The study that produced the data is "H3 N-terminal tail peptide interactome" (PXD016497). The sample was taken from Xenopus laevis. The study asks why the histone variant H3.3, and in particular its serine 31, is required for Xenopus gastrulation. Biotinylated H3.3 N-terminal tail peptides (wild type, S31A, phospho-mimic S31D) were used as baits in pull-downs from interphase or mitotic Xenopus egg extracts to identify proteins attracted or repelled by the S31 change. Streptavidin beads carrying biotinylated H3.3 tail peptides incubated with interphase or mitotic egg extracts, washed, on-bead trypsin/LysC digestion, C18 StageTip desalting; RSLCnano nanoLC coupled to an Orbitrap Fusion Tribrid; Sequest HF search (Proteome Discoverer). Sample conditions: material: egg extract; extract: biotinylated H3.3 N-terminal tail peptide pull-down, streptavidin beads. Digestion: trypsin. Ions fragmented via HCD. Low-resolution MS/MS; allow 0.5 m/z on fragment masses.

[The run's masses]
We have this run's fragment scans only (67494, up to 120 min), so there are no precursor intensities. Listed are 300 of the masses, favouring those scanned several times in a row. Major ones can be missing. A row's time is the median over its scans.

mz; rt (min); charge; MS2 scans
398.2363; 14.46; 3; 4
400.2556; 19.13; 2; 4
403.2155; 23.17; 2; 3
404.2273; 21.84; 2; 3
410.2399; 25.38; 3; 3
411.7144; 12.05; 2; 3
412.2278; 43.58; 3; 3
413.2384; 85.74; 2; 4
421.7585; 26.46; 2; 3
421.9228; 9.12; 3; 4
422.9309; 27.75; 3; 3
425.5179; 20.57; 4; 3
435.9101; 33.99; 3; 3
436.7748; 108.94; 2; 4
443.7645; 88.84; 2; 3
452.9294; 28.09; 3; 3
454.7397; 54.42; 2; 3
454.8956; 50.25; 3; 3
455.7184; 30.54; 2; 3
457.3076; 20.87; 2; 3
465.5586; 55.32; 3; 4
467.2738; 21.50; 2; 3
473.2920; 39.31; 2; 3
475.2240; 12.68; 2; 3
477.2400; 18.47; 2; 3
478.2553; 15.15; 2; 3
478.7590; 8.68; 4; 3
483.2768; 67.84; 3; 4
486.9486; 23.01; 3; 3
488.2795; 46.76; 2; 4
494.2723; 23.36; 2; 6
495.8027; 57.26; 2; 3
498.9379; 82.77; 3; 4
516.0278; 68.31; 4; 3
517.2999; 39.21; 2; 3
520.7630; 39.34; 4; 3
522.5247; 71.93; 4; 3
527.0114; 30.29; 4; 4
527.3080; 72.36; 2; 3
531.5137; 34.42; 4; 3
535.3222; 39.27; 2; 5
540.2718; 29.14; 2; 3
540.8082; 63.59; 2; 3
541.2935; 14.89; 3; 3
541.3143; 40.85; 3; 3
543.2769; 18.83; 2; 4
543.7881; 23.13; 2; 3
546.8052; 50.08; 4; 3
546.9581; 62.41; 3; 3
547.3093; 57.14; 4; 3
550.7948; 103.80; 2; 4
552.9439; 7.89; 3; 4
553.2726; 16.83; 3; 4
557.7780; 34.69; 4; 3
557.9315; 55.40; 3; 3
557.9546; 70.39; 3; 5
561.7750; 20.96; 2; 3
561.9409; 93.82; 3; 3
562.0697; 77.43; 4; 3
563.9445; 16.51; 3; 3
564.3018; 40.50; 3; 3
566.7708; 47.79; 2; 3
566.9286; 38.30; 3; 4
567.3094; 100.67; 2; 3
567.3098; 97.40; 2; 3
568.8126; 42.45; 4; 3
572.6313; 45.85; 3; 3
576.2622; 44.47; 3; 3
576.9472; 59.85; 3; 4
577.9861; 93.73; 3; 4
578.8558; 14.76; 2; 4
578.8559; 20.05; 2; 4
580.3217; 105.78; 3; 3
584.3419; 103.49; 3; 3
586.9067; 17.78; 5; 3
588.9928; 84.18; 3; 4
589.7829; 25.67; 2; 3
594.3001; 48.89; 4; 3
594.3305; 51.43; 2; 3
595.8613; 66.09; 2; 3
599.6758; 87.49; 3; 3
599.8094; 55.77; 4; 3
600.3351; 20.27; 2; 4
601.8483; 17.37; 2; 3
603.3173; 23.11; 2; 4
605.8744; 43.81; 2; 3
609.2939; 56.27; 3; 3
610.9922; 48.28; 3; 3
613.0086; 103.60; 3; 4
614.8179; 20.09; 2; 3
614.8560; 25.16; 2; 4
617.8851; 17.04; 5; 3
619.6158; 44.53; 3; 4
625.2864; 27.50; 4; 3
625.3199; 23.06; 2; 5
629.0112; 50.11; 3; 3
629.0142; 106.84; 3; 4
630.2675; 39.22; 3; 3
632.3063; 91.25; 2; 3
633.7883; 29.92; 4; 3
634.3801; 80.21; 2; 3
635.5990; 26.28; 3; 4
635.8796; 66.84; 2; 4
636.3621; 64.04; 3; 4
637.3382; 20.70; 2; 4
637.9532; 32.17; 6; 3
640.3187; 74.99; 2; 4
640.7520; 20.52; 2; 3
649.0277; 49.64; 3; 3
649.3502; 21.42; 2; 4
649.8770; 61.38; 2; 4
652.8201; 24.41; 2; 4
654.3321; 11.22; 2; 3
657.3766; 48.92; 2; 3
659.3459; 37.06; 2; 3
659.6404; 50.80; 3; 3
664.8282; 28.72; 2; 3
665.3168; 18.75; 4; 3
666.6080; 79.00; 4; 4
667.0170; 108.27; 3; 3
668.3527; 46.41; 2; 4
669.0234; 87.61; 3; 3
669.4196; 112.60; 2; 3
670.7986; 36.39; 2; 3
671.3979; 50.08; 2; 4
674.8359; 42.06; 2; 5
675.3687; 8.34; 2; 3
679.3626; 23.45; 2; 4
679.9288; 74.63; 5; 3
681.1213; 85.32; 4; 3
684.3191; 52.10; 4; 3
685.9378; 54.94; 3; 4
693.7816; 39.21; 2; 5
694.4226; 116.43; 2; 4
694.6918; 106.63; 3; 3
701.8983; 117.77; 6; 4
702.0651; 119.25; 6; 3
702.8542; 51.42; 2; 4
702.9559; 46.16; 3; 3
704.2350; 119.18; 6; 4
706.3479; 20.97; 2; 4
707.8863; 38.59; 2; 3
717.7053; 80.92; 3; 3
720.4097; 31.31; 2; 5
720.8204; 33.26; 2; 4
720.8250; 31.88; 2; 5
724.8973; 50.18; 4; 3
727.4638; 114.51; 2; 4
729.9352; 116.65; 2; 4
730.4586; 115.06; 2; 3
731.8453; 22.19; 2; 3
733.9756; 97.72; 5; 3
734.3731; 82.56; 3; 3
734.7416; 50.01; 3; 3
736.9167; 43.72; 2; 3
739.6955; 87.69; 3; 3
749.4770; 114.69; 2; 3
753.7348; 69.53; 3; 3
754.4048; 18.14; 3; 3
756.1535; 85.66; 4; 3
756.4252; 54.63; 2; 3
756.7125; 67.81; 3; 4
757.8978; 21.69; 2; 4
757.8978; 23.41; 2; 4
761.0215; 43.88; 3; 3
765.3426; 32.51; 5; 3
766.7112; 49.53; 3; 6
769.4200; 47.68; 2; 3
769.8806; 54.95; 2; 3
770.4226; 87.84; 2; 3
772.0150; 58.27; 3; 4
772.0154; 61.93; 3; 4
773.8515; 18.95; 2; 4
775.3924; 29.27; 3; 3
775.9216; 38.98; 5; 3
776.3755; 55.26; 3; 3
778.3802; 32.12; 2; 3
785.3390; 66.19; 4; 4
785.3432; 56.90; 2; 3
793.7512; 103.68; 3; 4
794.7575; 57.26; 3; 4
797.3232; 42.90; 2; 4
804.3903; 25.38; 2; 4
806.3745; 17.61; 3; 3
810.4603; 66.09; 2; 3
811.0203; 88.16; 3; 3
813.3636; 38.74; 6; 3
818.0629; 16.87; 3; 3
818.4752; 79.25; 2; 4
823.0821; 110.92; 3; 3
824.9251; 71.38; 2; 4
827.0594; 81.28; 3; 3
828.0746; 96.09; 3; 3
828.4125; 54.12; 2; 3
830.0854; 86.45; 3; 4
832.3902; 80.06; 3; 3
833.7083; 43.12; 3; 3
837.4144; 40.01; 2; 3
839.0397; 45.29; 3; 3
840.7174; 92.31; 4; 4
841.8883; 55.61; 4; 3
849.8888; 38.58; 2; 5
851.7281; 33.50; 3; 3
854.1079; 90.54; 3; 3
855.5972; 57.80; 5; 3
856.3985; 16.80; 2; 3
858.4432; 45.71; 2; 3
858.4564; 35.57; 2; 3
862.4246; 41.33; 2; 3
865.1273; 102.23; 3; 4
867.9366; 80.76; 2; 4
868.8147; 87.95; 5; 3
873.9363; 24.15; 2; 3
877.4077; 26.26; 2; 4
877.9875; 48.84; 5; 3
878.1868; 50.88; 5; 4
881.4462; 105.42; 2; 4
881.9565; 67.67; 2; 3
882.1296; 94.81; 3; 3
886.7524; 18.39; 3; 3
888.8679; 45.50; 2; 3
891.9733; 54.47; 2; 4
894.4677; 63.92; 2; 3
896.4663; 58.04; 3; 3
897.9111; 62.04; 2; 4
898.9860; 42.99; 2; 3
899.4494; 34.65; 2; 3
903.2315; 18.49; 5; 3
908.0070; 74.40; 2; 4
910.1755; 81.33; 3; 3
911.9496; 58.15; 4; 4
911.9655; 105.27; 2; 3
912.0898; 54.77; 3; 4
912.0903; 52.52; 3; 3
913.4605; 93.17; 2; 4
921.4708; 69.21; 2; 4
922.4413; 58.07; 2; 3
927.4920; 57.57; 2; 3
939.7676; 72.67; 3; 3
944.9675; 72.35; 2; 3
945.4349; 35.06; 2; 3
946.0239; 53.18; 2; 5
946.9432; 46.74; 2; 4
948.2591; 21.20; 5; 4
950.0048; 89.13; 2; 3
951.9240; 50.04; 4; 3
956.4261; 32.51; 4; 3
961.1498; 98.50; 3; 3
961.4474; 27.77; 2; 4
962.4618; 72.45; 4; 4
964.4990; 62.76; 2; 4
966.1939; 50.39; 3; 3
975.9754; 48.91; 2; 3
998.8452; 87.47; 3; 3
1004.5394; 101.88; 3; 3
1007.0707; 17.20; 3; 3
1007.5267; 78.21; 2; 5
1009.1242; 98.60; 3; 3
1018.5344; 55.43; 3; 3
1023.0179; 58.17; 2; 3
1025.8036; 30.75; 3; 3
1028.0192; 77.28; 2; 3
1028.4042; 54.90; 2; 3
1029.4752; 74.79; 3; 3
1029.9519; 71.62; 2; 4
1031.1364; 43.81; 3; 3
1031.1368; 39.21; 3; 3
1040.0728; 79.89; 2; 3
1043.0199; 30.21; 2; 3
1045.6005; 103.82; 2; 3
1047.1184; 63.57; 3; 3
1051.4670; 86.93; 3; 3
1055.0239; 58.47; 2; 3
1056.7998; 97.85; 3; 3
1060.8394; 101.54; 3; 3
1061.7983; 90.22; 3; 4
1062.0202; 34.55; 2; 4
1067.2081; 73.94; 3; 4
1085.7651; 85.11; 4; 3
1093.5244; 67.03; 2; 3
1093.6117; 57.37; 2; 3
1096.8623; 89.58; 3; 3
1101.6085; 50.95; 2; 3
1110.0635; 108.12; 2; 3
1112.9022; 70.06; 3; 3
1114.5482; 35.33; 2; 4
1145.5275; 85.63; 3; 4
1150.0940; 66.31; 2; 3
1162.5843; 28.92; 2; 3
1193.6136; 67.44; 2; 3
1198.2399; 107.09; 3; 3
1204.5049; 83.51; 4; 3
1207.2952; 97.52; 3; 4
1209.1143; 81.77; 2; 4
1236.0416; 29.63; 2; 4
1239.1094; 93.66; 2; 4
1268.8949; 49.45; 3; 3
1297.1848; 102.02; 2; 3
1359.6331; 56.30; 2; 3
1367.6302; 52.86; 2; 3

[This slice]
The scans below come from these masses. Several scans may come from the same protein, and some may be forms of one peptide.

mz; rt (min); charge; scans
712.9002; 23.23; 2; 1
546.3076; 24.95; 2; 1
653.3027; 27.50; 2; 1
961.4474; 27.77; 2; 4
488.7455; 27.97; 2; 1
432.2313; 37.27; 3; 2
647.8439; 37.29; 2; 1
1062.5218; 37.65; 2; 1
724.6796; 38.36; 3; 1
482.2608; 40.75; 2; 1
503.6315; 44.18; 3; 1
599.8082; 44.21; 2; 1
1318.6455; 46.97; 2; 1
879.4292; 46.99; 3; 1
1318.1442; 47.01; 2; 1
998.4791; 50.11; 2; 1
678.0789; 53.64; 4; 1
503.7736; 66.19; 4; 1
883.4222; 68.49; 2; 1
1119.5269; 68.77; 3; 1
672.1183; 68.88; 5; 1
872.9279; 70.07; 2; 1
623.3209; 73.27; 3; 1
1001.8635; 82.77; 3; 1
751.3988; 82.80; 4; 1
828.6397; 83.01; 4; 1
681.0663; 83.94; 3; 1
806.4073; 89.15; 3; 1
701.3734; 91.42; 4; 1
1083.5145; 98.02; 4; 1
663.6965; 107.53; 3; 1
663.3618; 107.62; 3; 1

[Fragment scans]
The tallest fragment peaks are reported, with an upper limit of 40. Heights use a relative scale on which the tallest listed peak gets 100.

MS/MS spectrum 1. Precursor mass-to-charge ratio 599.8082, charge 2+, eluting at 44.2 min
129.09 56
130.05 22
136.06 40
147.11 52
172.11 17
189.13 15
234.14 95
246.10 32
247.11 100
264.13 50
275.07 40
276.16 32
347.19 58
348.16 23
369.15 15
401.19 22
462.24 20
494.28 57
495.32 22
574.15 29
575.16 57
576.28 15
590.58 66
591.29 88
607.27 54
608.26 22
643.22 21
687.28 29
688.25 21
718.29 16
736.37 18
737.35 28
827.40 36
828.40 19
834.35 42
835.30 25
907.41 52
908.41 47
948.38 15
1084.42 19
What each peak is: y1 147.11, y2 234.14, y3 347.19, y4 494.28, y5 607.27, y6 736.37, y6++ 369.15, y8 907.41, y1-H2O 129.09, y6-H2O 718.29, b2-NH3 275.07, b5-H2O 574.15, b5-NH3 575.16, b6-H2O 687.28, b7-H2O 834.35, b8-NH3 948.38, a2 264.13, parent-H2O++ 590.58, imm Y 136.06, y4 isotope 495.32, b5-NH3 isotope 576.28, y5 isotope 608.26
First choice: QYGNELFLSK
Reliability: confident
Protein: T-complex protein 1 subunit theta (cct8.L, Q7ZTL5)

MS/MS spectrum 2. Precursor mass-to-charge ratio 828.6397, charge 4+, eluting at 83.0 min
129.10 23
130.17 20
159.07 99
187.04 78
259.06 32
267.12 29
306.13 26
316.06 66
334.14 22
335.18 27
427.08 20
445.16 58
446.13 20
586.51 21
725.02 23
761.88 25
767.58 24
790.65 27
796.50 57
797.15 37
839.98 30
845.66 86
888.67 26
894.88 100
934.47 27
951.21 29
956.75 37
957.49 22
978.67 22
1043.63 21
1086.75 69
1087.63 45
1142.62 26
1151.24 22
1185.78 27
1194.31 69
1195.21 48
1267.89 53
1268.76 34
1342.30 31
What each peak is: y3 335.18, y8 934.47, y17++ 978.67, y19++ 1086.75, y19+++ 725.02, y20+++ 767.58, y21++ 1194.31, y21+++ 796.50, y22++ 1267.89, y22+++ 845.66, y24+++ 956.75, b2 187.04, b3 316.06, b4 445.16, y1-H2O 129.10, b4-H2O 427.08, imm W 159.07, b4 isotope 446.13
First choice: DAEEWFFSQSEELNKEVATHTEQIQTSK
Reliability: probable
Protein: Keratin, type I cytoskeletal 19 (XELAEV_18045881mg, A0A974BS38) (or a close relative)

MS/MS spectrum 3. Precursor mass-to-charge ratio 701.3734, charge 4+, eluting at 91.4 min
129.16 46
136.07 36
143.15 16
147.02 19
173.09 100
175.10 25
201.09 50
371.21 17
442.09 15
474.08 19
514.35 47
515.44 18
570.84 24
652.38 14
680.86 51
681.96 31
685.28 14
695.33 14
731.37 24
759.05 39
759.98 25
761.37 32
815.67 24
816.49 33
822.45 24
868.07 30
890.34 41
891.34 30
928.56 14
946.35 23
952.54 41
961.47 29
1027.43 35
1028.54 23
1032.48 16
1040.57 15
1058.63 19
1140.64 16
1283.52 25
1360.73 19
What each peak is: y1 175.10, y7 761.37, y8 890.34, y9 1027.43, y9++ 514.35, y10 1140.64, y10++ 570.84, y11++ 652.38, y12 1360.73, y12++ 680.86, y14++ 759.05, y15++ 815.67, y24+++ 868.07, b2 201.09, b5 474.08, b10 1058.63, b16-H2O++ 822.45, a2 173.09, b10-H2O or b20-H2O++ 1040.57, imm Y 136.07, y8 isotope 891.34, y9 isotope 1028.54
First choice: LSDGTLKETLLNGVGYLHEGLSSLER selected as M+1
Reliability: probable
Protein: U5 small nuclear ribonucleoprotein 200 kDa helicase (snrnp200.S, A0A1L8GS40)

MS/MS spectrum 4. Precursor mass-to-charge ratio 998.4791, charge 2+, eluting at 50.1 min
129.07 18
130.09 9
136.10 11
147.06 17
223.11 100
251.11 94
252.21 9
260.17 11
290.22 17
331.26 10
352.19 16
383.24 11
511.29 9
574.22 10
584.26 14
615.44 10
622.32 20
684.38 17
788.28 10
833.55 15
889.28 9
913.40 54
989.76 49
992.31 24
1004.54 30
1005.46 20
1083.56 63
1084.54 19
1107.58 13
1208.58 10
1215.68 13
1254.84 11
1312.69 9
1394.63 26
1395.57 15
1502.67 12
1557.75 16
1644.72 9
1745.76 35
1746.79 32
What each peak is: y1 147.06, y2 260.17, y3 331.26, y5 622.32, y9 1004.54, y10 1107.58, y11 1208.58, y13 1394.63, y14 1557.75, y15 1644.72, y16 1745.76, b2 251.11, b3 352.19, b7 788.28, b8 889.28, b9 992.31, b14 1502.67, y1-H2O 129.07, b5-H2O 584.26, a2 223.11, a5 574.22, b15++ or y7-NH3 833.55, parent-H2O++ 989.76, imm Y 136.10, y9 isotope 1005.46, y13 isotope 1395.57, y16 isotope 1746.79
First choice: HITSYGETCPGLDQYAIK
Reliability: confident
Protein: T-complex protein 1 subunit theta (cct8.L, Q7ZTL5)

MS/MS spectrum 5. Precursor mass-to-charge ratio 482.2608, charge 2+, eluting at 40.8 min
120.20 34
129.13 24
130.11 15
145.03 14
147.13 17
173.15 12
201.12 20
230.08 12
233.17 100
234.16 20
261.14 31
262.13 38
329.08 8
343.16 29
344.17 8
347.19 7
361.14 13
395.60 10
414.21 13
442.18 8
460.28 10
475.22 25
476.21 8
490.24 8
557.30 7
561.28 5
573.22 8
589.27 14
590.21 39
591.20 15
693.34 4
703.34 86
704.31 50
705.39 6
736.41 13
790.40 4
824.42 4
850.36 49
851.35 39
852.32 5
What each peak is: y1 147.13, y2 262.13, y3 361.14, y4 475.22, y5 590.21, y6 703.34, y7 850.36, b2 261.14, y1-H2O 129.13, y5-NH3 573.22, a2 233.17, y3-H2O or y6-H2O++ 343.16, imm F 120.20, y4 isotope 476.21, y5 isotope 591.20, y6 isotope 704.31
First choice: IFLDNVDK
Reliability: confident
Protein: ADP/ATP translocase (slc25a5.L, Q9I9M9)

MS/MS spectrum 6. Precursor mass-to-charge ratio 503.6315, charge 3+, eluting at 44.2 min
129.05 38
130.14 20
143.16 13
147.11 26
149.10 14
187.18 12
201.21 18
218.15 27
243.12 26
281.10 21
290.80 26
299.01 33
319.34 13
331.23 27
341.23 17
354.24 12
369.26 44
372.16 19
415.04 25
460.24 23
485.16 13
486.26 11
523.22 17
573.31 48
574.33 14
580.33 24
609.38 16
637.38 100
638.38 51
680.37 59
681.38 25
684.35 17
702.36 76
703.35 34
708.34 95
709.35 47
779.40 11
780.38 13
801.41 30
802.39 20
What each peak is: y1 147.11, y2 218.15, y3 331.23, y4 460.24, y5 573.31, y6 702.36, y7 801.41, b3 369.26, b5 523.22, b6 580.33, b6++ 290.80, b7 637.38, b7++ 319.34, b8 708.34, y6-H2O 684.35, a3 341.23, a1 or y1-H2O 129.05, y5 isotope 574.33, b7 isotope 638.38, y6 isotope 703.35, b8 isotope 709.35, y7 isotope 802.39
First choice: RLVPGGGAVEIELAK
Reliability: confident
Protein: T-complex protein 1 subunit theta (cct8.L, Q7ZTL5)

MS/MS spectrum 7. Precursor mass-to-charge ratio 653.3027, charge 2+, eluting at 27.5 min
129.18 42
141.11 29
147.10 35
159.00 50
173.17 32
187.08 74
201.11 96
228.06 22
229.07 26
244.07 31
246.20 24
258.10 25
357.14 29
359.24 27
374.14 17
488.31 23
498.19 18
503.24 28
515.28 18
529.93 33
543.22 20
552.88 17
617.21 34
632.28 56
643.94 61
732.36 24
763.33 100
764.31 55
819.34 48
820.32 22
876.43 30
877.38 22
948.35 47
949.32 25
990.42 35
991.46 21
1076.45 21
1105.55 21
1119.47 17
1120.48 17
What each peak is: y1 147.10, y2 246.20, y3 374.14, y4 503.24, y5 632.28, y6 763.33, y7 876.43, y8 990.42, y9 1119.47, b2 187.08, b5 543.22, y2-H2O 228.06, y2-NH3 229.07, y3-NH3 357.14, a2 159.00, parent-H2O++ 643.94, y6 isotope 764.31, y7 isotope 877.38, y8 isotope 991.46
First choice: GEENLMEEQVK
Reliability: confident
Protein: T-complex protein 1 subunit theta (cct8.L, Q7ZTL5)

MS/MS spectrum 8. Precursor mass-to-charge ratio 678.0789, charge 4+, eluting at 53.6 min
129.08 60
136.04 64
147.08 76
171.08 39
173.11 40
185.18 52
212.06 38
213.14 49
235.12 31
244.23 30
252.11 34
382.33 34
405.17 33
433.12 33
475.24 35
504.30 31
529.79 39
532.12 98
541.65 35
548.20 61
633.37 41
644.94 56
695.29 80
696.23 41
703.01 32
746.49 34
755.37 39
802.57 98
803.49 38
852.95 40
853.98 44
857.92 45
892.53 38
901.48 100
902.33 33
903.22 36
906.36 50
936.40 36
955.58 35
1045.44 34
What each peak is: y1 147.08, y13++ 802.57, y14++ 852.95, y15++ 901.48, b4 433.12, b5 532.12, b6 695.29, b8 906.36, y1-H2O 129.08, imm Y 136.04, b6 isotope 696.23
First choice: ASHHVYPNPTSLDDDEWLRPVMK selected as M+2
Reliability: probable
Protein: SWI/SNF related, matrix associated, actin dependent regulator of chromatin, subfamily c, member 1 L homeolog (smarcc1.L, Q7ZY22)

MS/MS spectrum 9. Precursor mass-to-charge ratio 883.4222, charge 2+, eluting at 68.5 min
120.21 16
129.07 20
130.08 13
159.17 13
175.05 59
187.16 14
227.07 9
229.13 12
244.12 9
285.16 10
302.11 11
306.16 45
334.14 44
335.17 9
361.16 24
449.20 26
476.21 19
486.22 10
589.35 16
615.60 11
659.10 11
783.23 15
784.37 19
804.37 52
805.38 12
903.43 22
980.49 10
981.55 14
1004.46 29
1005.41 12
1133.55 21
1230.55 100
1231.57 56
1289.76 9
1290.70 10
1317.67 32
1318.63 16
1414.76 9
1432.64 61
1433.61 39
What each peak is: y1 175.05, y3 361.16, y4 476.21, y5 589.35, y7 804.37, y8 903.43, y9 1004.46, y10 1133.55, y11 1230.55, y12 1317.67, y13 1432.64, b2 334.14, b3 449.20, b11 1290.70, a2 306.16, imm W 159.17, y7 isotope 805.38, y9 isotope 1005.41, y11 isotope 1231.57, y12 isotope 1318.63, y13 isotope 1433.61
First choice: FWDSPETVSQLDSVR
Reliability: confident
Protein: SWI/SNF related, matrix associated, actin dependent regulator of chromatin, subfamily c, member 1 L homeolog (smarcc1.L, Q7ZY22)

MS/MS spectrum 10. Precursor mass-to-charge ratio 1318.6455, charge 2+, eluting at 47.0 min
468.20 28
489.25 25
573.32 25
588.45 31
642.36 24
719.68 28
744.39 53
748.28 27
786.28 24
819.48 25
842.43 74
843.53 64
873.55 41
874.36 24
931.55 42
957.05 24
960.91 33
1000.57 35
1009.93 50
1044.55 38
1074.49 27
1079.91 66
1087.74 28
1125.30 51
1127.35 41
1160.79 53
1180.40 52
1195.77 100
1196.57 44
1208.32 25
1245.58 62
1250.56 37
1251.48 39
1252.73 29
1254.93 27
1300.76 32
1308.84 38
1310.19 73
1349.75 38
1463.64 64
What each peak is: y5 489.25, y9 931.55, y12 1250.56, y13 1349.75, y14 1463.64, y22++ 1180.40, b6 744.39, b7 873.55, b9 1044.55, b22++ 1195.77, parent-H2O++ 1308.84, b7 isotope 874.36
First choice: LYAMHQEGNKNVGFDIEAETAAVK selected as M+1
Reliability: probable
Next best: LYAMHQEGNKN[Deamidated]VGFDIEAETAAVK [unlikely]
Protein: T-complex protein 1 subunit theta (cct8.L, Q7ZTL5)

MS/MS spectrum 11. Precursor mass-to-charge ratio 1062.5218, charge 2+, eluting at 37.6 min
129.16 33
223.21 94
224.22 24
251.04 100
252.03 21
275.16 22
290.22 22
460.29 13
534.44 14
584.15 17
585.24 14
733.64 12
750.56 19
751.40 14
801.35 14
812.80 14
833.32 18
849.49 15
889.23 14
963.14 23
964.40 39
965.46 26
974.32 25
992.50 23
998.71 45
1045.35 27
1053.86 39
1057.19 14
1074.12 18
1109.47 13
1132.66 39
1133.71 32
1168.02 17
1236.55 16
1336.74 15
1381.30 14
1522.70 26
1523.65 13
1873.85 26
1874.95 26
Compared with scan 4, the neutral mass is about 128.09 Da heavier. Shared peaks include that scan's b2, b8 and b9. Shifted by that mass: scan 4's y1 to 275.16 (y2 here), y5 to 750.56 (y6 here), y9 to 1132.66 (y10 here), y11 to 1336.74 (y12 here), y13 to 1522.70 (y14 here).
What each peak is: y2 275.16, y6 750.56, y10 1132.66, y12 1336.74, y13++ 733.64, y14 1522.70, y17 1873.85, b2 251.04, b8 889.23, b9 992.50, b15++ 833.32, y1-H2O 129.16, b5-H2O 584.15, b9-H2O 974.32, a2 223.21, a9 964.40, parent-H2O++ 1053.86, y10 isotope 1133.71, y14 isotope 1523.65, y17 isotope 1874.95
First choice: HITSYGETCPGLDQYAIKK
Reliability: confident
Protein: T-complex protein 1 subunit theta (cct8.L, Q7ZTL5)

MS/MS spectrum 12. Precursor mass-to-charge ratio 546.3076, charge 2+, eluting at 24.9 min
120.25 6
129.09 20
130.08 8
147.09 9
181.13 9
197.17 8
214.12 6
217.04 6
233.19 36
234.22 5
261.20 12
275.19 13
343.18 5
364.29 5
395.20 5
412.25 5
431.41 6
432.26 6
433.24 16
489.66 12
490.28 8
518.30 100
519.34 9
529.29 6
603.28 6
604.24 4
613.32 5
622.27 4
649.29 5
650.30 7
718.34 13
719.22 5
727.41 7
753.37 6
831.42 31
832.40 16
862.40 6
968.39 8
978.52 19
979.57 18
Relative to scan 5, this peptide measures about 128.09 Da heavier. The peaks in common include that scan's b2 and y1. Moved by the same mass: that scan's y5 to 718.34 (y6 here), y6 to 831.42 (y7 here), y7 to 978.52 (y8 here).
What each peak is: y1 147.09, y2 275.19, y6 718.34, y7 831.42, y8 978.52, y8++ 489.66, b2 261.20, y1-H2O 129.09, a2 233.19, y6 isotope 719.22, y7 isotope 832.40
First choice: IFLDNVDKK
Reliability: confident
Protein: ADP/ATP translocase (slc25a5.L, Q9I9M9)

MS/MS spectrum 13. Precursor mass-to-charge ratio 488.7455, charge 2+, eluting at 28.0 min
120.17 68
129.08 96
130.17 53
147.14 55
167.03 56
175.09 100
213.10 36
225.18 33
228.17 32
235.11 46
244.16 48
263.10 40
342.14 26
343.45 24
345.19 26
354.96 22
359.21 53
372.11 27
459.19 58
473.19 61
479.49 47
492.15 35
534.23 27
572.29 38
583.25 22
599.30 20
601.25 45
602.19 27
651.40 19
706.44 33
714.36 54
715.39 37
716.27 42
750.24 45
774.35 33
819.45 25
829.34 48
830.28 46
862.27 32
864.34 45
What each peak is: y1 175.09, y3 359.21, y4 473.19, y5 601.25, y6 714.36, y7 829.34, b2 263.10, y3-NH3 342.14, y5-H2O 583.25, a2 235.11, parent-H2O++ 479.49
First choice: FDLQNPSR
Reliability: confident
Protein: SWI/SNF related, matrix associated, actin dependent regulator of chromatin, subfamily c, member 1 L homeolog (smarcc1.L, Q7ZY22)

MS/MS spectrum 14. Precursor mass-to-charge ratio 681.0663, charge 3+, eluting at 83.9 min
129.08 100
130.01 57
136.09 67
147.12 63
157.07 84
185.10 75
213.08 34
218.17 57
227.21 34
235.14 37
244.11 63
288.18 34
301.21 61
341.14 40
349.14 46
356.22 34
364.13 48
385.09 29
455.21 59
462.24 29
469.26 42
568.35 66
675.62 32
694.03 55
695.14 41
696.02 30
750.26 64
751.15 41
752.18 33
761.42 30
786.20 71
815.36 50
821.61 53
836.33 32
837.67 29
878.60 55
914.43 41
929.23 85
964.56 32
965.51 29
What each peak is: y1 147.12, y2 218.17, y3 349.14, y4 462.24, y12++ 694.03, y13++ 750.26, y14++ 786.20, y15++ 821.61, y16++ 878.60, y17++ 929.23, y18++ 964.56, b2 185.10, y1-H2O 129.08, a2 157.07, b9-H2O or b16-H2O++ 837.67
First choice: LATNAAITVLRVDQIIMAK
Reliability: confident
Protein: T-complex protein 1 subunit theta (cct8.L, Q7ZTL5)

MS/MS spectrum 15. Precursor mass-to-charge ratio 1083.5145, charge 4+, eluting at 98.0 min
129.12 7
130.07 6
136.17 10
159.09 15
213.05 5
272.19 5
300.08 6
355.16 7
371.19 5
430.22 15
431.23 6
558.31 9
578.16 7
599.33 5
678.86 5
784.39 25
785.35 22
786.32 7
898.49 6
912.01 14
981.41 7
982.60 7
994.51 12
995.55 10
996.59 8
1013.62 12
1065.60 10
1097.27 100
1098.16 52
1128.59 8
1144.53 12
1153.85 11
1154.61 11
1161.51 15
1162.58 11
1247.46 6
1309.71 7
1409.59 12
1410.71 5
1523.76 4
What each peak is: y3 430.22, y4 558.31, y6 784.39, y8 994.51, y9 1065.60, y11 1309.71, y13 1523.76, y16++ 912.01, y20++ 1097.27, y32+++ 1247.46, b9 1161.51, b16++ 1013.62, y1-H2O 129.12, b8-NH3 981.41, b9-NH3 or y21-H2O++ 1144.53, y21++ or b19++ 1153.85, imm Y 136.17, imm W 159.09, y3 isotope 431.23
First choice: QVQVHWGYYPDSYDTWIPASDLDADVEDAPIPEKPWK
Reliability: probable
Protein: a variant or close relative of SWI/SNF related, matrix associated, actin dependent regulator of chromatin, subfamily c, member 1 L homeolog (smarcc1.L, Q7ZY22)

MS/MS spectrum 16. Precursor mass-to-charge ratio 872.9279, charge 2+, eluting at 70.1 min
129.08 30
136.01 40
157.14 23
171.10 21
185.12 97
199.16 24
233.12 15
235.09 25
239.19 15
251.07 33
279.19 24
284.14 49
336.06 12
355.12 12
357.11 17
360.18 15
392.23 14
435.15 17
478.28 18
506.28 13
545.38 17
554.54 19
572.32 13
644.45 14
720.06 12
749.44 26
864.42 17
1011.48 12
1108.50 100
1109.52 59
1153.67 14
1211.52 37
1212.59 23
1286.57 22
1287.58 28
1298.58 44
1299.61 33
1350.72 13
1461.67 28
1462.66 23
What each peak is: y4 478.28, y7 749.44, y8 864.42, y9 1011.48, y10 1108.50, y11 1211.52, y12 1298.58, y13 1461.67, b2 185.12, b3 284.14, y1-H2O 129.08, y3-NH3 360.18, b13-H2O 1350.72, a2 157.14, a5 or y9++ 506.28, imm Y 136.01, y10 isotope 1109.52, y11 isotope 1212.59, y12 isotope 1299.61, y13 isotope 1462.66
First choice: IAVYSCPFDGTITETK
Reliability: confident
Protein: T-complex protein 1 subunit theta (cct8.L, Q7ZTL5)

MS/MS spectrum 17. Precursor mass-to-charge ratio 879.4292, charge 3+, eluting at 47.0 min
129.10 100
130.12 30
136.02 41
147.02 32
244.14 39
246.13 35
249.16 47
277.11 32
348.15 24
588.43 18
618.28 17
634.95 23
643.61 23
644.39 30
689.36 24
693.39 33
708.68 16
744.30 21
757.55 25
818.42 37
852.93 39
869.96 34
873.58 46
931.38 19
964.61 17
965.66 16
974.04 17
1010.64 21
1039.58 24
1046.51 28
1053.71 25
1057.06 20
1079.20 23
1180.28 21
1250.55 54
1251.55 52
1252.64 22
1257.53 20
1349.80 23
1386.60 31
What each peak is: y1 147.02, y2 246.13, y6 618.28, y7 689.36, y8 818.42, y9 931.38, y10 1046.51, y12 1250.55, y13 1349.80, y19++ 1010.64, y20++ 1079.20, y22++ 1180.28, b2 277.11, b3 348.15, b6 744.30, b12++ 693.39, b15++ 852.93, b17++ 974.04, y1-H2O 129.10, b11-H2O++ 634.95, a2 249.16, y17+++ or y11-H2O++ 588.43, b11++ or b17-H2O+++ 643.61, imm Y 136.02, y12 isotope 1251.55
First choice: LYAMHQEGNKNVGFDIEAETAAVK selected as M+1
Reliability: likely
Next best: LYAMHQEGNKN[Deamidated]VGFDIEAETAAVK [unlikely]; LYAMHQEGN[Deamidated]KNVGFDIEAETAAVK [unlikely]
Protein: T-complex protein 1 subunit theta (cct8.L, Q7ZTL5)

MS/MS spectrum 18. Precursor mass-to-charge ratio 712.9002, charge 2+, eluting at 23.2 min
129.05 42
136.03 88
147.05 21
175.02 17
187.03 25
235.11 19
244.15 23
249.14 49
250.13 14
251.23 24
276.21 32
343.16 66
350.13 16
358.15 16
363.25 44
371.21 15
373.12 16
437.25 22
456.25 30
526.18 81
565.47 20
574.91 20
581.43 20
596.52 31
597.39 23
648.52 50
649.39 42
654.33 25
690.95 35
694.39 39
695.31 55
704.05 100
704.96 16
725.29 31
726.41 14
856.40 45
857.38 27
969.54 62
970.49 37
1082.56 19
What each peak is: y1 147.05, y2 244.15, y4 358.15, y6 526.18, y7 654.33, y8 725.29, y8++ 363.25, y9 856.40, y10 969.54, y11 1082.56, b3 343.16, b4 456.25, y1-H2O 129.05, a2 187.03, parent-H2O++ 704.05, y8 isotope 726.41, y9 isotope 857.38, y10 isotope 970.49
First choice: VDQIIMAKPAGGPK
Reliability: confident
Protein: T-complex protein 1 subunit theta (cct8.L, Q7ZTL5)

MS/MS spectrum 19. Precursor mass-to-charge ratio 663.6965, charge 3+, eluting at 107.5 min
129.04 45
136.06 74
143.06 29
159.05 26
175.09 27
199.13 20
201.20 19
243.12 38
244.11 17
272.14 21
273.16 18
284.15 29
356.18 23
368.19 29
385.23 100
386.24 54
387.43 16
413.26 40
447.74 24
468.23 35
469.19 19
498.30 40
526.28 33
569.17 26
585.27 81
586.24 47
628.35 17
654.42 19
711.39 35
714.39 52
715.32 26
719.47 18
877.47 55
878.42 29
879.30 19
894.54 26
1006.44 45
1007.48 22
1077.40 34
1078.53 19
What each peak is: y1 175.09, y3 385.23, y4 498.30, y5 585.27, y6 714.39, y7 877.47, y8 1006.44, y9 1077.40, b3 284.15, b4 413.26, b5 526.28, y3-NH3 368.19, a2 143.06, b9-H2O++ or b9-NH3++ 447.74, imm Y 136.06, y6 isotope 715.32, y7 isotope 878.42, y8 isotope 1007.48, y9 isotope 1078.53
First choice: GLIEIISNAAEYESIPIR selected as M+1
Reliability: confident
Protein: U5 small nuclear ribonucleoprotein 200 kDa helicase (snrnp200.S, A0A1L8GS40)

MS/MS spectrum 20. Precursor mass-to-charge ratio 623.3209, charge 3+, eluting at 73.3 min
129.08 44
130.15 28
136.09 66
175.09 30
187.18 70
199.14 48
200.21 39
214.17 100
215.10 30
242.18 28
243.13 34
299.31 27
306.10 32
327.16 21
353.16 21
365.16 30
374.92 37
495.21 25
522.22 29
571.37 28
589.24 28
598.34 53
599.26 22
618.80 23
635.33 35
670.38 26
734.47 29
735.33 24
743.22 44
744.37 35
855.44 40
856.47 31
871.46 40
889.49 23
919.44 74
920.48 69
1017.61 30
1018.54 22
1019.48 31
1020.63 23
What each peak is: y3 365.16, y6 743.22, y7 871.46, y1-H2O 129.08, b5-H2O 495.21, a2 187.18, imm Y 136.09
First choice: TIQGLEIELQSQYSMK
Reliability: probable
Protein: Keratin, type I cytoskeletal 19 (XELAEV_18045881mg, A0A974BS38) (or a close relative)

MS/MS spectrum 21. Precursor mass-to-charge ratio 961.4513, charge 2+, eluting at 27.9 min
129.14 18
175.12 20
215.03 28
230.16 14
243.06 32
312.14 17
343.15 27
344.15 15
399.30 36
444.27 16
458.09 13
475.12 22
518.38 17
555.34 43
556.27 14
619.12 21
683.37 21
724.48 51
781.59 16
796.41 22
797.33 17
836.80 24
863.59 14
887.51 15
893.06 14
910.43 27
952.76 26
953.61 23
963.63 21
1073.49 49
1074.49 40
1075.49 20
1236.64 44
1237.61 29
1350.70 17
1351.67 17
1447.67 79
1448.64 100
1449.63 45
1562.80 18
What each peak is: y1 175.12, y2 312.14, y3 399.30, y5 555.34, y6 683.37, y7 796.41, y8 910.43, y9 1073.49, y10 1236.64, y10++ 619.12, y11 1350.70, y12 1447.67, y12++ 724.48, y13++ 781.59, b4 475.12, b2-H2O 215.03, b3-H2O 343.15, b4-NH3 458.09, parent-H2O++ 952.76, y5 isotope 556.27, y9 isotope 1074.49, y10 isotope 1237.61, y11 isotope 1351.67
First choice: MTQNPNYYNLQGVSHR
Reliability: confident
Protein: U5 small nuclear ribonucleoprotein 200 kDa helicase (snrnp200.S, A0A1L8GS40)

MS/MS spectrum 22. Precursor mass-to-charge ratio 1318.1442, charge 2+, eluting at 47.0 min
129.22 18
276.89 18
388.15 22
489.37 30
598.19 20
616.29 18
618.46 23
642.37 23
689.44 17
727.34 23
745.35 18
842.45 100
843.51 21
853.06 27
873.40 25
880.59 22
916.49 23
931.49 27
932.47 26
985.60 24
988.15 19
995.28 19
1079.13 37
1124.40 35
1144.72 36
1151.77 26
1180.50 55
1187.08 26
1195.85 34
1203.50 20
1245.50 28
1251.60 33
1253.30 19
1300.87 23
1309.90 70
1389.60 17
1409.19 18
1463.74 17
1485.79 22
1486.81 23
What each peak is: y4 388.15, y5 489.37, y6 618.46, y7 689.44, y9 931.49, y14 1463.74, y20++ 1079.13, y21++ 1144.72, y22++ 1180.50, b2 276.89, b5 616.29, b7 873.40, b15++ 853.06, b20++ 1124.40, b22++ 1195.85, y1-H2O 129.22, b5-H2O 598.19, b6-NH3 727.34
First choice: LYAMHQEGNKNVGFDIEAETAAVK
Reliability: confident
Protein: T-complex protein 1 subunit theta (cct8.L, Q7ZTL5)

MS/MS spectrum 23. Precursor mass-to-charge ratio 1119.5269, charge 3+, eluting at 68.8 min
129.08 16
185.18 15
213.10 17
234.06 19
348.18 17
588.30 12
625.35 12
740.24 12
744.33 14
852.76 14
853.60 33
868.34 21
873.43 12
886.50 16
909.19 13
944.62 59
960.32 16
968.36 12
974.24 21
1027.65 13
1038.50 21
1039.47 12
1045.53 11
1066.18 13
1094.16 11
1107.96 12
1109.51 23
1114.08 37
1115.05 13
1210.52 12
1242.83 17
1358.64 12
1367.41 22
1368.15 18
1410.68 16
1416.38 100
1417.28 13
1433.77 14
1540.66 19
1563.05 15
Relative to scan 22, this peptide measures about 721.29 Da heavier. The peaks in common include scan 22's b7 and b15++. Moved by the same mass, divided by the ion's charge: scan 22's y4 to 1109.51 (y10 here), y5 to 1210.52 (y11 here), y7 to 1410.68 (y13 here), y22++ to 1540.66 (y28++ here).
What each peak is: y2 234.06, y5 625.35, y6 740.24, y7 868.34, y9 1038.50, y10 1109.51, y11 1210.52, y13 1410.68, y23++ 1242.83, y26+++ 960.32, y28++ 1540.66, b3 348.18, b6 744.33, b7 873.43, b15++ 852.76, b17++ 974.24, y1-H2O 129.08, a5 588.30, y28+++ or y19-NH3++ 1027.65, y9 isotope 1039.47
First choice: LYAMHQEGNKNVGFDIEAETAAVKDMMESK
Reliability: probable
Protein: T-complex protein 1 subunit theta (cct8.L, Q7ZTL5)

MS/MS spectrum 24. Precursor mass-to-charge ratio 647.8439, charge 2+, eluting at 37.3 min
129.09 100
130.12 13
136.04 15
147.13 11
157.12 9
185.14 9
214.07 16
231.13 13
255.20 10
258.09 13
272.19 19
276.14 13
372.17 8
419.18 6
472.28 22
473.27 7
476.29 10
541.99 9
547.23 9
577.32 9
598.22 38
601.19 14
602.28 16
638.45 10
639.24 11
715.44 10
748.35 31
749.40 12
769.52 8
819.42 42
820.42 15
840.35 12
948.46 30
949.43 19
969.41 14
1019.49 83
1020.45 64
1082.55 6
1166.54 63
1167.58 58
What each peak is: y2 272.19, y4 472.28, y5 601.19, y6 748.35, y7 819.42, y8 948.46, y9 1019.49, y10 1166.54, b2 276.14, b4 476.29, b5 547.23, y1-H2O 157.12, y2-NH3 255.20, b2-H2O 258.09, y4 isotope 473.27, y6 isotope 749.40, y7 isotope 820.42, y8 isotope 949.43, y9 isotope 1020.45, y10 isotope 1167.58
First choice: KFAEAFESIPR
Reliability: confident
Protein: T-complex protein 1 subunit theta (cct8.L, Q7ZTL5)

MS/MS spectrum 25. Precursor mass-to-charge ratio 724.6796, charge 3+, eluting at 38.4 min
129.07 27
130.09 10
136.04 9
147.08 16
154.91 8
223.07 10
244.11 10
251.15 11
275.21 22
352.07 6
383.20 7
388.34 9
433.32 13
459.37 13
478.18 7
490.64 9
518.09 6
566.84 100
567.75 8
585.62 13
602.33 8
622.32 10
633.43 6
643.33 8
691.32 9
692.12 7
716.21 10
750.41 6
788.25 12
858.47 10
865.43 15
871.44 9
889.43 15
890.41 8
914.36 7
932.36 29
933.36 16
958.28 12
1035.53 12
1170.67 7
Compared with scan 11, the neutral mass is about 47.99 Da heavier. Shared peaks include that scan's b2, b8, y2 and y6.
What each peak is: y1 147.08, y2 275.21, y3 388.34, y4 459.37, y5 622.32, y6 750.41, y7 865.43, y7++ 433.32, y9 1035.53, y10++ 566.84, b2 251.15, b3 352.07, b5 602.33, b7 788.25, b8 889.43, y1-H2O 129.07, y11-H2O++ 633.43, y15-H2O++ 858.47, b8-H2O 871.44, a2 223.07, imm Y 136.04, b8 isotope 890.41
First choice: HITSYGETC[Trioxidation]PGLDQYAIKK
Reliability: probable
Protein: T-complex protein 1 subunit theta (cct8.L, Q7ZTL5)

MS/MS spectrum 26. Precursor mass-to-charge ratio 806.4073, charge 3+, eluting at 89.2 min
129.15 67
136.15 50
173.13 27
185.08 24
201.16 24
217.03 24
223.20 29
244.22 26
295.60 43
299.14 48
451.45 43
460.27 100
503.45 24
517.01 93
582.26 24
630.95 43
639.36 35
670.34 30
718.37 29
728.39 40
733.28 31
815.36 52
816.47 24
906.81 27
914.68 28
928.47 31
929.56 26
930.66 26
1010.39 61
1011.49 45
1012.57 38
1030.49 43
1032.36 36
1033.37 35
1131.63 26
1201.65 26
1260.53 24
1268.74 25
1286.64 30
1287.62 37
What each peak is: y6 728.39, y7 815.36, y8 928.47, y11 1286.64, y16++ 914.68, b5++ 295.60, b8++ 460.27, b9 1032.36, b9++ 517.01, b10 1131.63, b11 1260.53, b11++ 630.95, y1-H2O 129.15, y2-NH3 217.03, a2 223.20, y7 isotope 816.47
First choice: HLSDHLSELVEQTLSDLEHSK
Reliability: probable
Protein: U5 small nuclear ribonucleoprotein 200 kDa helicase (snrnp200.S, A0A1L8GS40)

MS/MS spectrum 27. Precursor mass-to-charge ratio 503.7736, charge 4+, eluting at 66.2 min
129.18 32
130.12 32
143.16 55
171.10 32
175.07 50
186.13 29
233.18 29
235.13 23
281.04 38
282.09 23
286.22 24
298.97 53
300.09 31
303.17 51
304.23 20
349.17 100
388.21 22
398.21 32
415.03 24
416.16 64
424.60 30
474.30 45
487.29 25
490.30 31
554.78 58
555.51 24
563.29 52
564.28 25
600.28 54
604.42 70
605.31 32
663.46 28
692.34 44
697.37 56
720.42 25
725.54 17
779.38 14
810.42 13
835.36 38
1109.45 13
What each peak is: y1 175.07, y2 303.17, y3 416.16, y4 563.29, y5 692.34, y12+++ 487.29, y13++ 779.38, b3 398.21, b9++ 490.30, b10++ 554.78, b11++ 604.42, b13++ 725.54, y2-NH3 286.22, a2 233.18, y4 isotope 564.28
First choice: FIHGVGRPDEVLEFIQR
Reliability: confident
Protein: Queuine tRNA-ribosyltransferase accessory subunit 2 (qtrt2, Q6DF96)

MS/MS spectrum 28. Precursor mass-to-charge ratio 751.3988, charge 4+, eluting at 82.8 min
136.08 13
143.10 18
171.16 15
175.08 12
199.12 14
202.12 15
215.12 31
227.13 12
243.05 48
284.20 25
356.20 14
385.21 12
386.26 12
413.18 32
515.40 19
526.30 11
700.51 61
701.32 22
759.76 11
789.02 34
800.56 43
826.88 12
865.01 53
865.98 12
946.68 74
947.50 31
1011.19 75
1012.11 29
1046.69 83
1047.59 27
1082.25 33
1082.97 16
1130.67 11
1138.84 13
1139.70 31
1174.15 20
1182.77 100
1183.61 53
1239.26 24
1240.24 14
What each peak is: y1 175.08, y4 515.40, y11++ 700.51, y13++ 800.56, y14++ 865.01, y15++ 946.68, y16++ 1011.19, y17++ 1046.69, y18++ 1082.25, y19++ 1138.84, y20++ 1182.77, y20+++ 789.02, y21++ 1239.26, b2 171.16, b3 284.20, b4 413.18, b5 526.30, a2 143.10, a4 385.21, imm Y 136.08
First choice: GLIEIISNAAEYESIPIRHHEDNLLR
Reliability: confident
Protein: U5 small nuclear ribonucleoprotein 200 kDa helicase (snrnp200.S, A0A1L8GS40)

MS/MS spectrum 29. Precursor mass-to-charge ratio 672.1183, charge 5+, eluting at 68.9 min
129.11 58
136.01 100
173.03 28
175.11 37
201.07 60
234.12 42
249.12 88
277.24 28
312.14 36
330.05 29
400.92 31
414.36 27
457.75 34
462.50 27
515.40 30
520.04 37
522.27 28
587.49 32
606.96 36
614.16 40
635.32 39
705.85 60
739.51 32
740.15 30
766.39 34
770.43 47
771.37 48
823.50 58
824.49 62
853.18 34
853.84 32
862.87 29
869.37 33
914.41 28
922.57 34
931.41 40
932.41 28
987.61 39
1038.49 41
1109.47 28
Same neutral mass as scan 23, in a different charge state and at about the same time. Shared peaks include that scan's b15++, y2, y6, y9 and y10.
What each peak is: y2 234.12, y6 740.15, y9 1038.49, y9++ 520.04, y10 1109.47, y13++ 705.85, y14++ 770.43, y25+++ 914.41, b2 277.24, b15++ 853.18, b16+++ 606.96, y1-H2O 129.11, b3-H2O 330.05, a2 249.12, imm Y 136.01
First choice: LYAMHQEGNKNVGFDIEAETAAVKDMMESK
Reliability: probable
Protein: T-complex protein 1 subunit theta (cct8.L, Q7ZTL5)

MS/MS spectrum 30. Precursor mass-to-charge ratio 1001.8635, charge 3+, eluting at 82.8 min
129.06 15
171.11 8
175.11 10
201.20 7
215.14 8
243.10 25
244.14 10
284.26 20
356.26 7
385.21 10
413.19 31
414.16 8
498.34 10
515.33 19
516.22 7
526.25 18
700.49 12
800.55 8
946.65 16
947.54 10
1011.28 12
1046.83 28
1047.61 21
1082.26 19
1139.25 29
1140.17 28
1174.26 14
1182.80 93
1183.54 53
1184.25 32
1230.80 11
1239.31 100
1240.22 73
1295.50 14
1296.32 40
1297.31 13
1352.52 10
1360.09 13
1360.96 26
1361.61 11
What each peak is: y1 175.11, y3++ 201.20, y4 515.33, y11++ 700.49, y13++ 800.55, y15++ 946.65, y16++ 1011.28, y17++ 1046.83, y18++ 1082.26, y19++ 1139.25, y20++ 1182.80, y21++ 1239.31, y22++ 1295.50, y23++ 1360.09, b2 171.11, b3 284.26, b4 413.19, b5 526.25, a4 385.21, y4-NH3 or a5 498.34, b4 isotope 414.16, y4 isotope 516.22
First choice: GLIEIISNAAEYESIPIRHHEDNLLR selected as M+1
Reliability: confident
Protein: U5 small nuclear ribonucleoprotein 200 kDa helicase (snrnp200.S, A0A1L8GS40)

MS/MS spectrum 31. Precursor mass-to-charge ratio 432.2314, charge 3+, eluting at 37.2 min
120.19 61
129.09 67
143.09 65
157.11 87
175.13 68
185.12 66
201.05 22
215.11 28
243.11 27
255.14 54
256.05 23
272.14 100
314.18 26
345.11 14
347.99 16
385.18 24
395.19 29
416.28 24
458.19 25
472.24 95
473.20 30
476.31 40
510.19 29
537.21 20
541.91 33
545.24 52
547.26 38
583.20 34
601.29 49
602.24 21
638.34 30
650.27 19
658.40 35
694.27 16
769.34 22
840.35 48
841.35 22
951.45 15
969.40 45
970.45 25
Same neutral mass as scan 24, in a different charge state and at about the same time. The peaks in common include that scan's b4, b5, y2, y4 and y5.
What each peak is: y1 175.13, y2 272.14, y3 385.18, y4 472.24, y5 601.29, y9++ 510.19, b4 476.31, b5 547.26, b6 694.27, b6++ 347.99, y1-H2O 157.11, y2-NH3 255.14, b4-H2O 458.19, imm F 120.19, y4 isotope 473.20, y5 isotope 602.24
First choice: KFAEAFESIPR
Reliability: confident
Protein: T-complex protein 1 subunit theta (cct8.L, Q7ZTL5)

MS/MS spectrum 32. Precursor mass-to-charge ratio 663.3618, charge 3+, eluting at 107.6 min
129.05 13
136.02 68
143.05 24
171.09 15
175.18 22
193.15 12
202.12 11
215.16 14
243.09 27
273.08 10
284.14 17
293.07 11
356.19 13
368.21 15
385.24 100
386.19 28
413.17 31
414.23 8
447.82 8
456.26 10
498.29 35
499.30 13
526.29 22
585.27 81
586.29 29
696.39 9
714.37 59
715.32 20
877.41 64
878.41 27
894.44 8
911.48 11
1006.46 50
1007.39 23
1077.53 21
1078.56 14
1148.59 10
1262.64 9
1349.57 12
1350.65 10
Relative to scan 28, this peptide measures about 1014.50 Da lighter. Recurring here: scan 28's b2, b3, b4, b5 and y1. Shifted by that mass, divided by the ion's charge: scan 28's y11++ to 193.15 (y3++ here), y13++ to 293.07 (y5++ here).
What each peak is: y1 175.18, y3 385.24, y3++ 193.15, y4 498.29, y5 585.27, y5++ 293.07, y6 714.37, y7 877.41, y8 1006.46, y9 1077.53, y10 1148.59, y11 1262.64, y12 1349.57, b2 171.09, b3 284.14, b4 413.17, b5 526.29, b9 911.48, b9++ 456.26, y3-NH3 368.21, y6-H2O 696.39, b9-NH3 894.44, a2 143.05, imm Y 136.02, y3 isotope 386.19, b4 isotope 414.23, y4 isotope 499.30, y5 isotope 586.29, y6 isotope 715.32, y7 isotope 878.41, y8 isotope 1007.39, y9 isotope 1078.56, y12 isotope 1350.65
First choice: GLIEIISNAAEYESIPIR
Reliability: confident
Protein: U5 small nuclear ribonucleoprotein 200 kDa helicase (snrnp200.S, A0A1L8GS40)

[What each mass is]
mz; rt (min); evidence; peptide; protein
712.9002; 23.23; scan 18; VDQIIMAKPAGGPK; cct8.L
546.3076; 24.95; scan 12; IFLDNVDKK; slc25a5.L
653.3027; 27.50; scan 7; GEENLMEEQVK; cct8.L
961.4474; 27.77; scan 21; MTQNPNYYNLQGVSHR; snrnp200.S
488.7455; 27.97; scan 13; FDLQNPSR; smarcc1.L
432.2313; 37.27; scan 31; KFAEAFESIPR; cct8.L
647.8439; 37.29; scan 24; KFAEAFESIPR; cct8.L
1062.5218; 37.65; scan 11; HITSYGETCPGLDQYAIKK; cct8.L
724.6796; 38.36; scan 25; HITSYGETC[Trioxidation]PGLDQYAIKK; cct8.L
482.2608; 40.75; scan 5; IFLDNVDK; slc25a5.L
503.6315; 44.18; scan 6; RLVPGGGAVEIELAK; cct8.L
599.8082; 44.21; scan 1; QYGNELFLSK; cct8.L
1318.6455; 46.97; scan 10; LYAMHQEGNKNVGFDIEAETAAVK selected as M+1; cct8.L
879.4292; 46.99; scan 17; LYAMHQEGNKNVGFDIEAETAAVK selected as M+1 (modification uncertain); cct8.L
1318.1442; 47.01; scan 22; LYAMHQEGNKNVGFDIEAETAAVK; cct8.L
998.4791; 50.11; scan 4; HITSYGETCPGLDQYAIK; cct8.L
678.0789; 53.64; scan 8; ASHHVYPNPTSLDDDEWLRPVMK selected as M+2; smarcc1.L
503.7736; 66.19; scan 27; FIHGVGRPDEVLEFIQR; qtrt2
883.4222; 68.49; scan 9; FWDSPETVSQLDSVR; smarcc1.L
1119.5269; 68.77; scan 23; LYAMHQEGNKNVGFDIEAETAAVKDMMESK; cct8.L
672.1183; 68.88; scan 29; LYAMHQEGNKNVGFDIEAETAAVKDMMESK; cct8.L
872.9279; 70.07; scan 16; IAVYSCPFDGTITETK; cct8.L
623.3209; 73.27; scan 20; TIQGLEIELQSQYSMK; Keratin, type I cytoskeletal 19 (A0A974BS38) (or a close relative)
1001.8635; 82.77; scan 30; GLIEIISNAAEYESIPIRHHEDNLLR selected as M+1; snrnp200.S
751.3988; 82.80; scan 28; GLIEIISNAAEYESIPIRHHEDNLLR; snrnp200.S
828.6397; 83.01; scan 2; DAEEWFFSQSEELNKEVATHTEQIQTSK; Keratin, type I cytoskeletal 19 (A0A974BS38) (or a close relative)
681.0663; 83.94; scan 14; LATNAAITVLRVDQIIMAK; cct8.L
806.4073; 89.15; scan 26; HLSDHLSELVEQTLSDLEHSK; snrnp200.S
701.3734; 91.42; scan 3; LSDGTLKETLLNGVGYLHEGLSSLER selected as M+1; snrnp200.S
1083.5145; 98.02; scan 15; QVQVHWGYYPDSYDTWIPASDLDADVEDAPIPEKPWK; a variant or close relative of smarcc1.L
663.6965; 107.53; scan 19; GLIEIISNAAEYESIPIR selected as M+1; snrnp200.S
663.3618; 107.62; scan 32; GLIEIISNAAEYESIPIR; snrnp200.S

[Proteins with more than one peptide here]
- Scans 1, 4, 6, 7, 10, 11, 14, 16, 17, 18, 22, 23, 24, 25, 29 and 31: 11 peptides of T-complex protein 1 subunit theta (cct8.L, Q7ZTL5). These scans cover residues 172-181, 239-254, 271-281, 407-450, 467-496 and 510-534 of its 546 residues.
- Scans 2 and 20: 2 peptides of Keratin, type I cytoskeletal 19 (XELAEV_18045881mg, A0A974BS38). These scans cover residues 310-337 and 346-361 of its 434 residues.
- Scans 3, 19, 21, 26, 28, 30 and 32: 5 peptides of U5 small nuclear ribonucleoprotein 200 kDa helicase (snrnp200.S, A0A1L8GS40). These scans cover residues 1603-1628, 1763-1799 and 1843-1868 of its 2135 residues.
- Scans 5 and 12: 2 peptides of ADP/ATP translocase (slc25a5.L, Q9I9M9). These scans cover residues 98-106 of its 298 residues.
- Scans 8, 9, 13 and 15: 4 peptides of SWI/SNF related, matrix associated, actin dependent regulator of chromatin, subfamily c, member 1 L homeolog (smarcc1.L, Q7ZY22) or of its close relatives.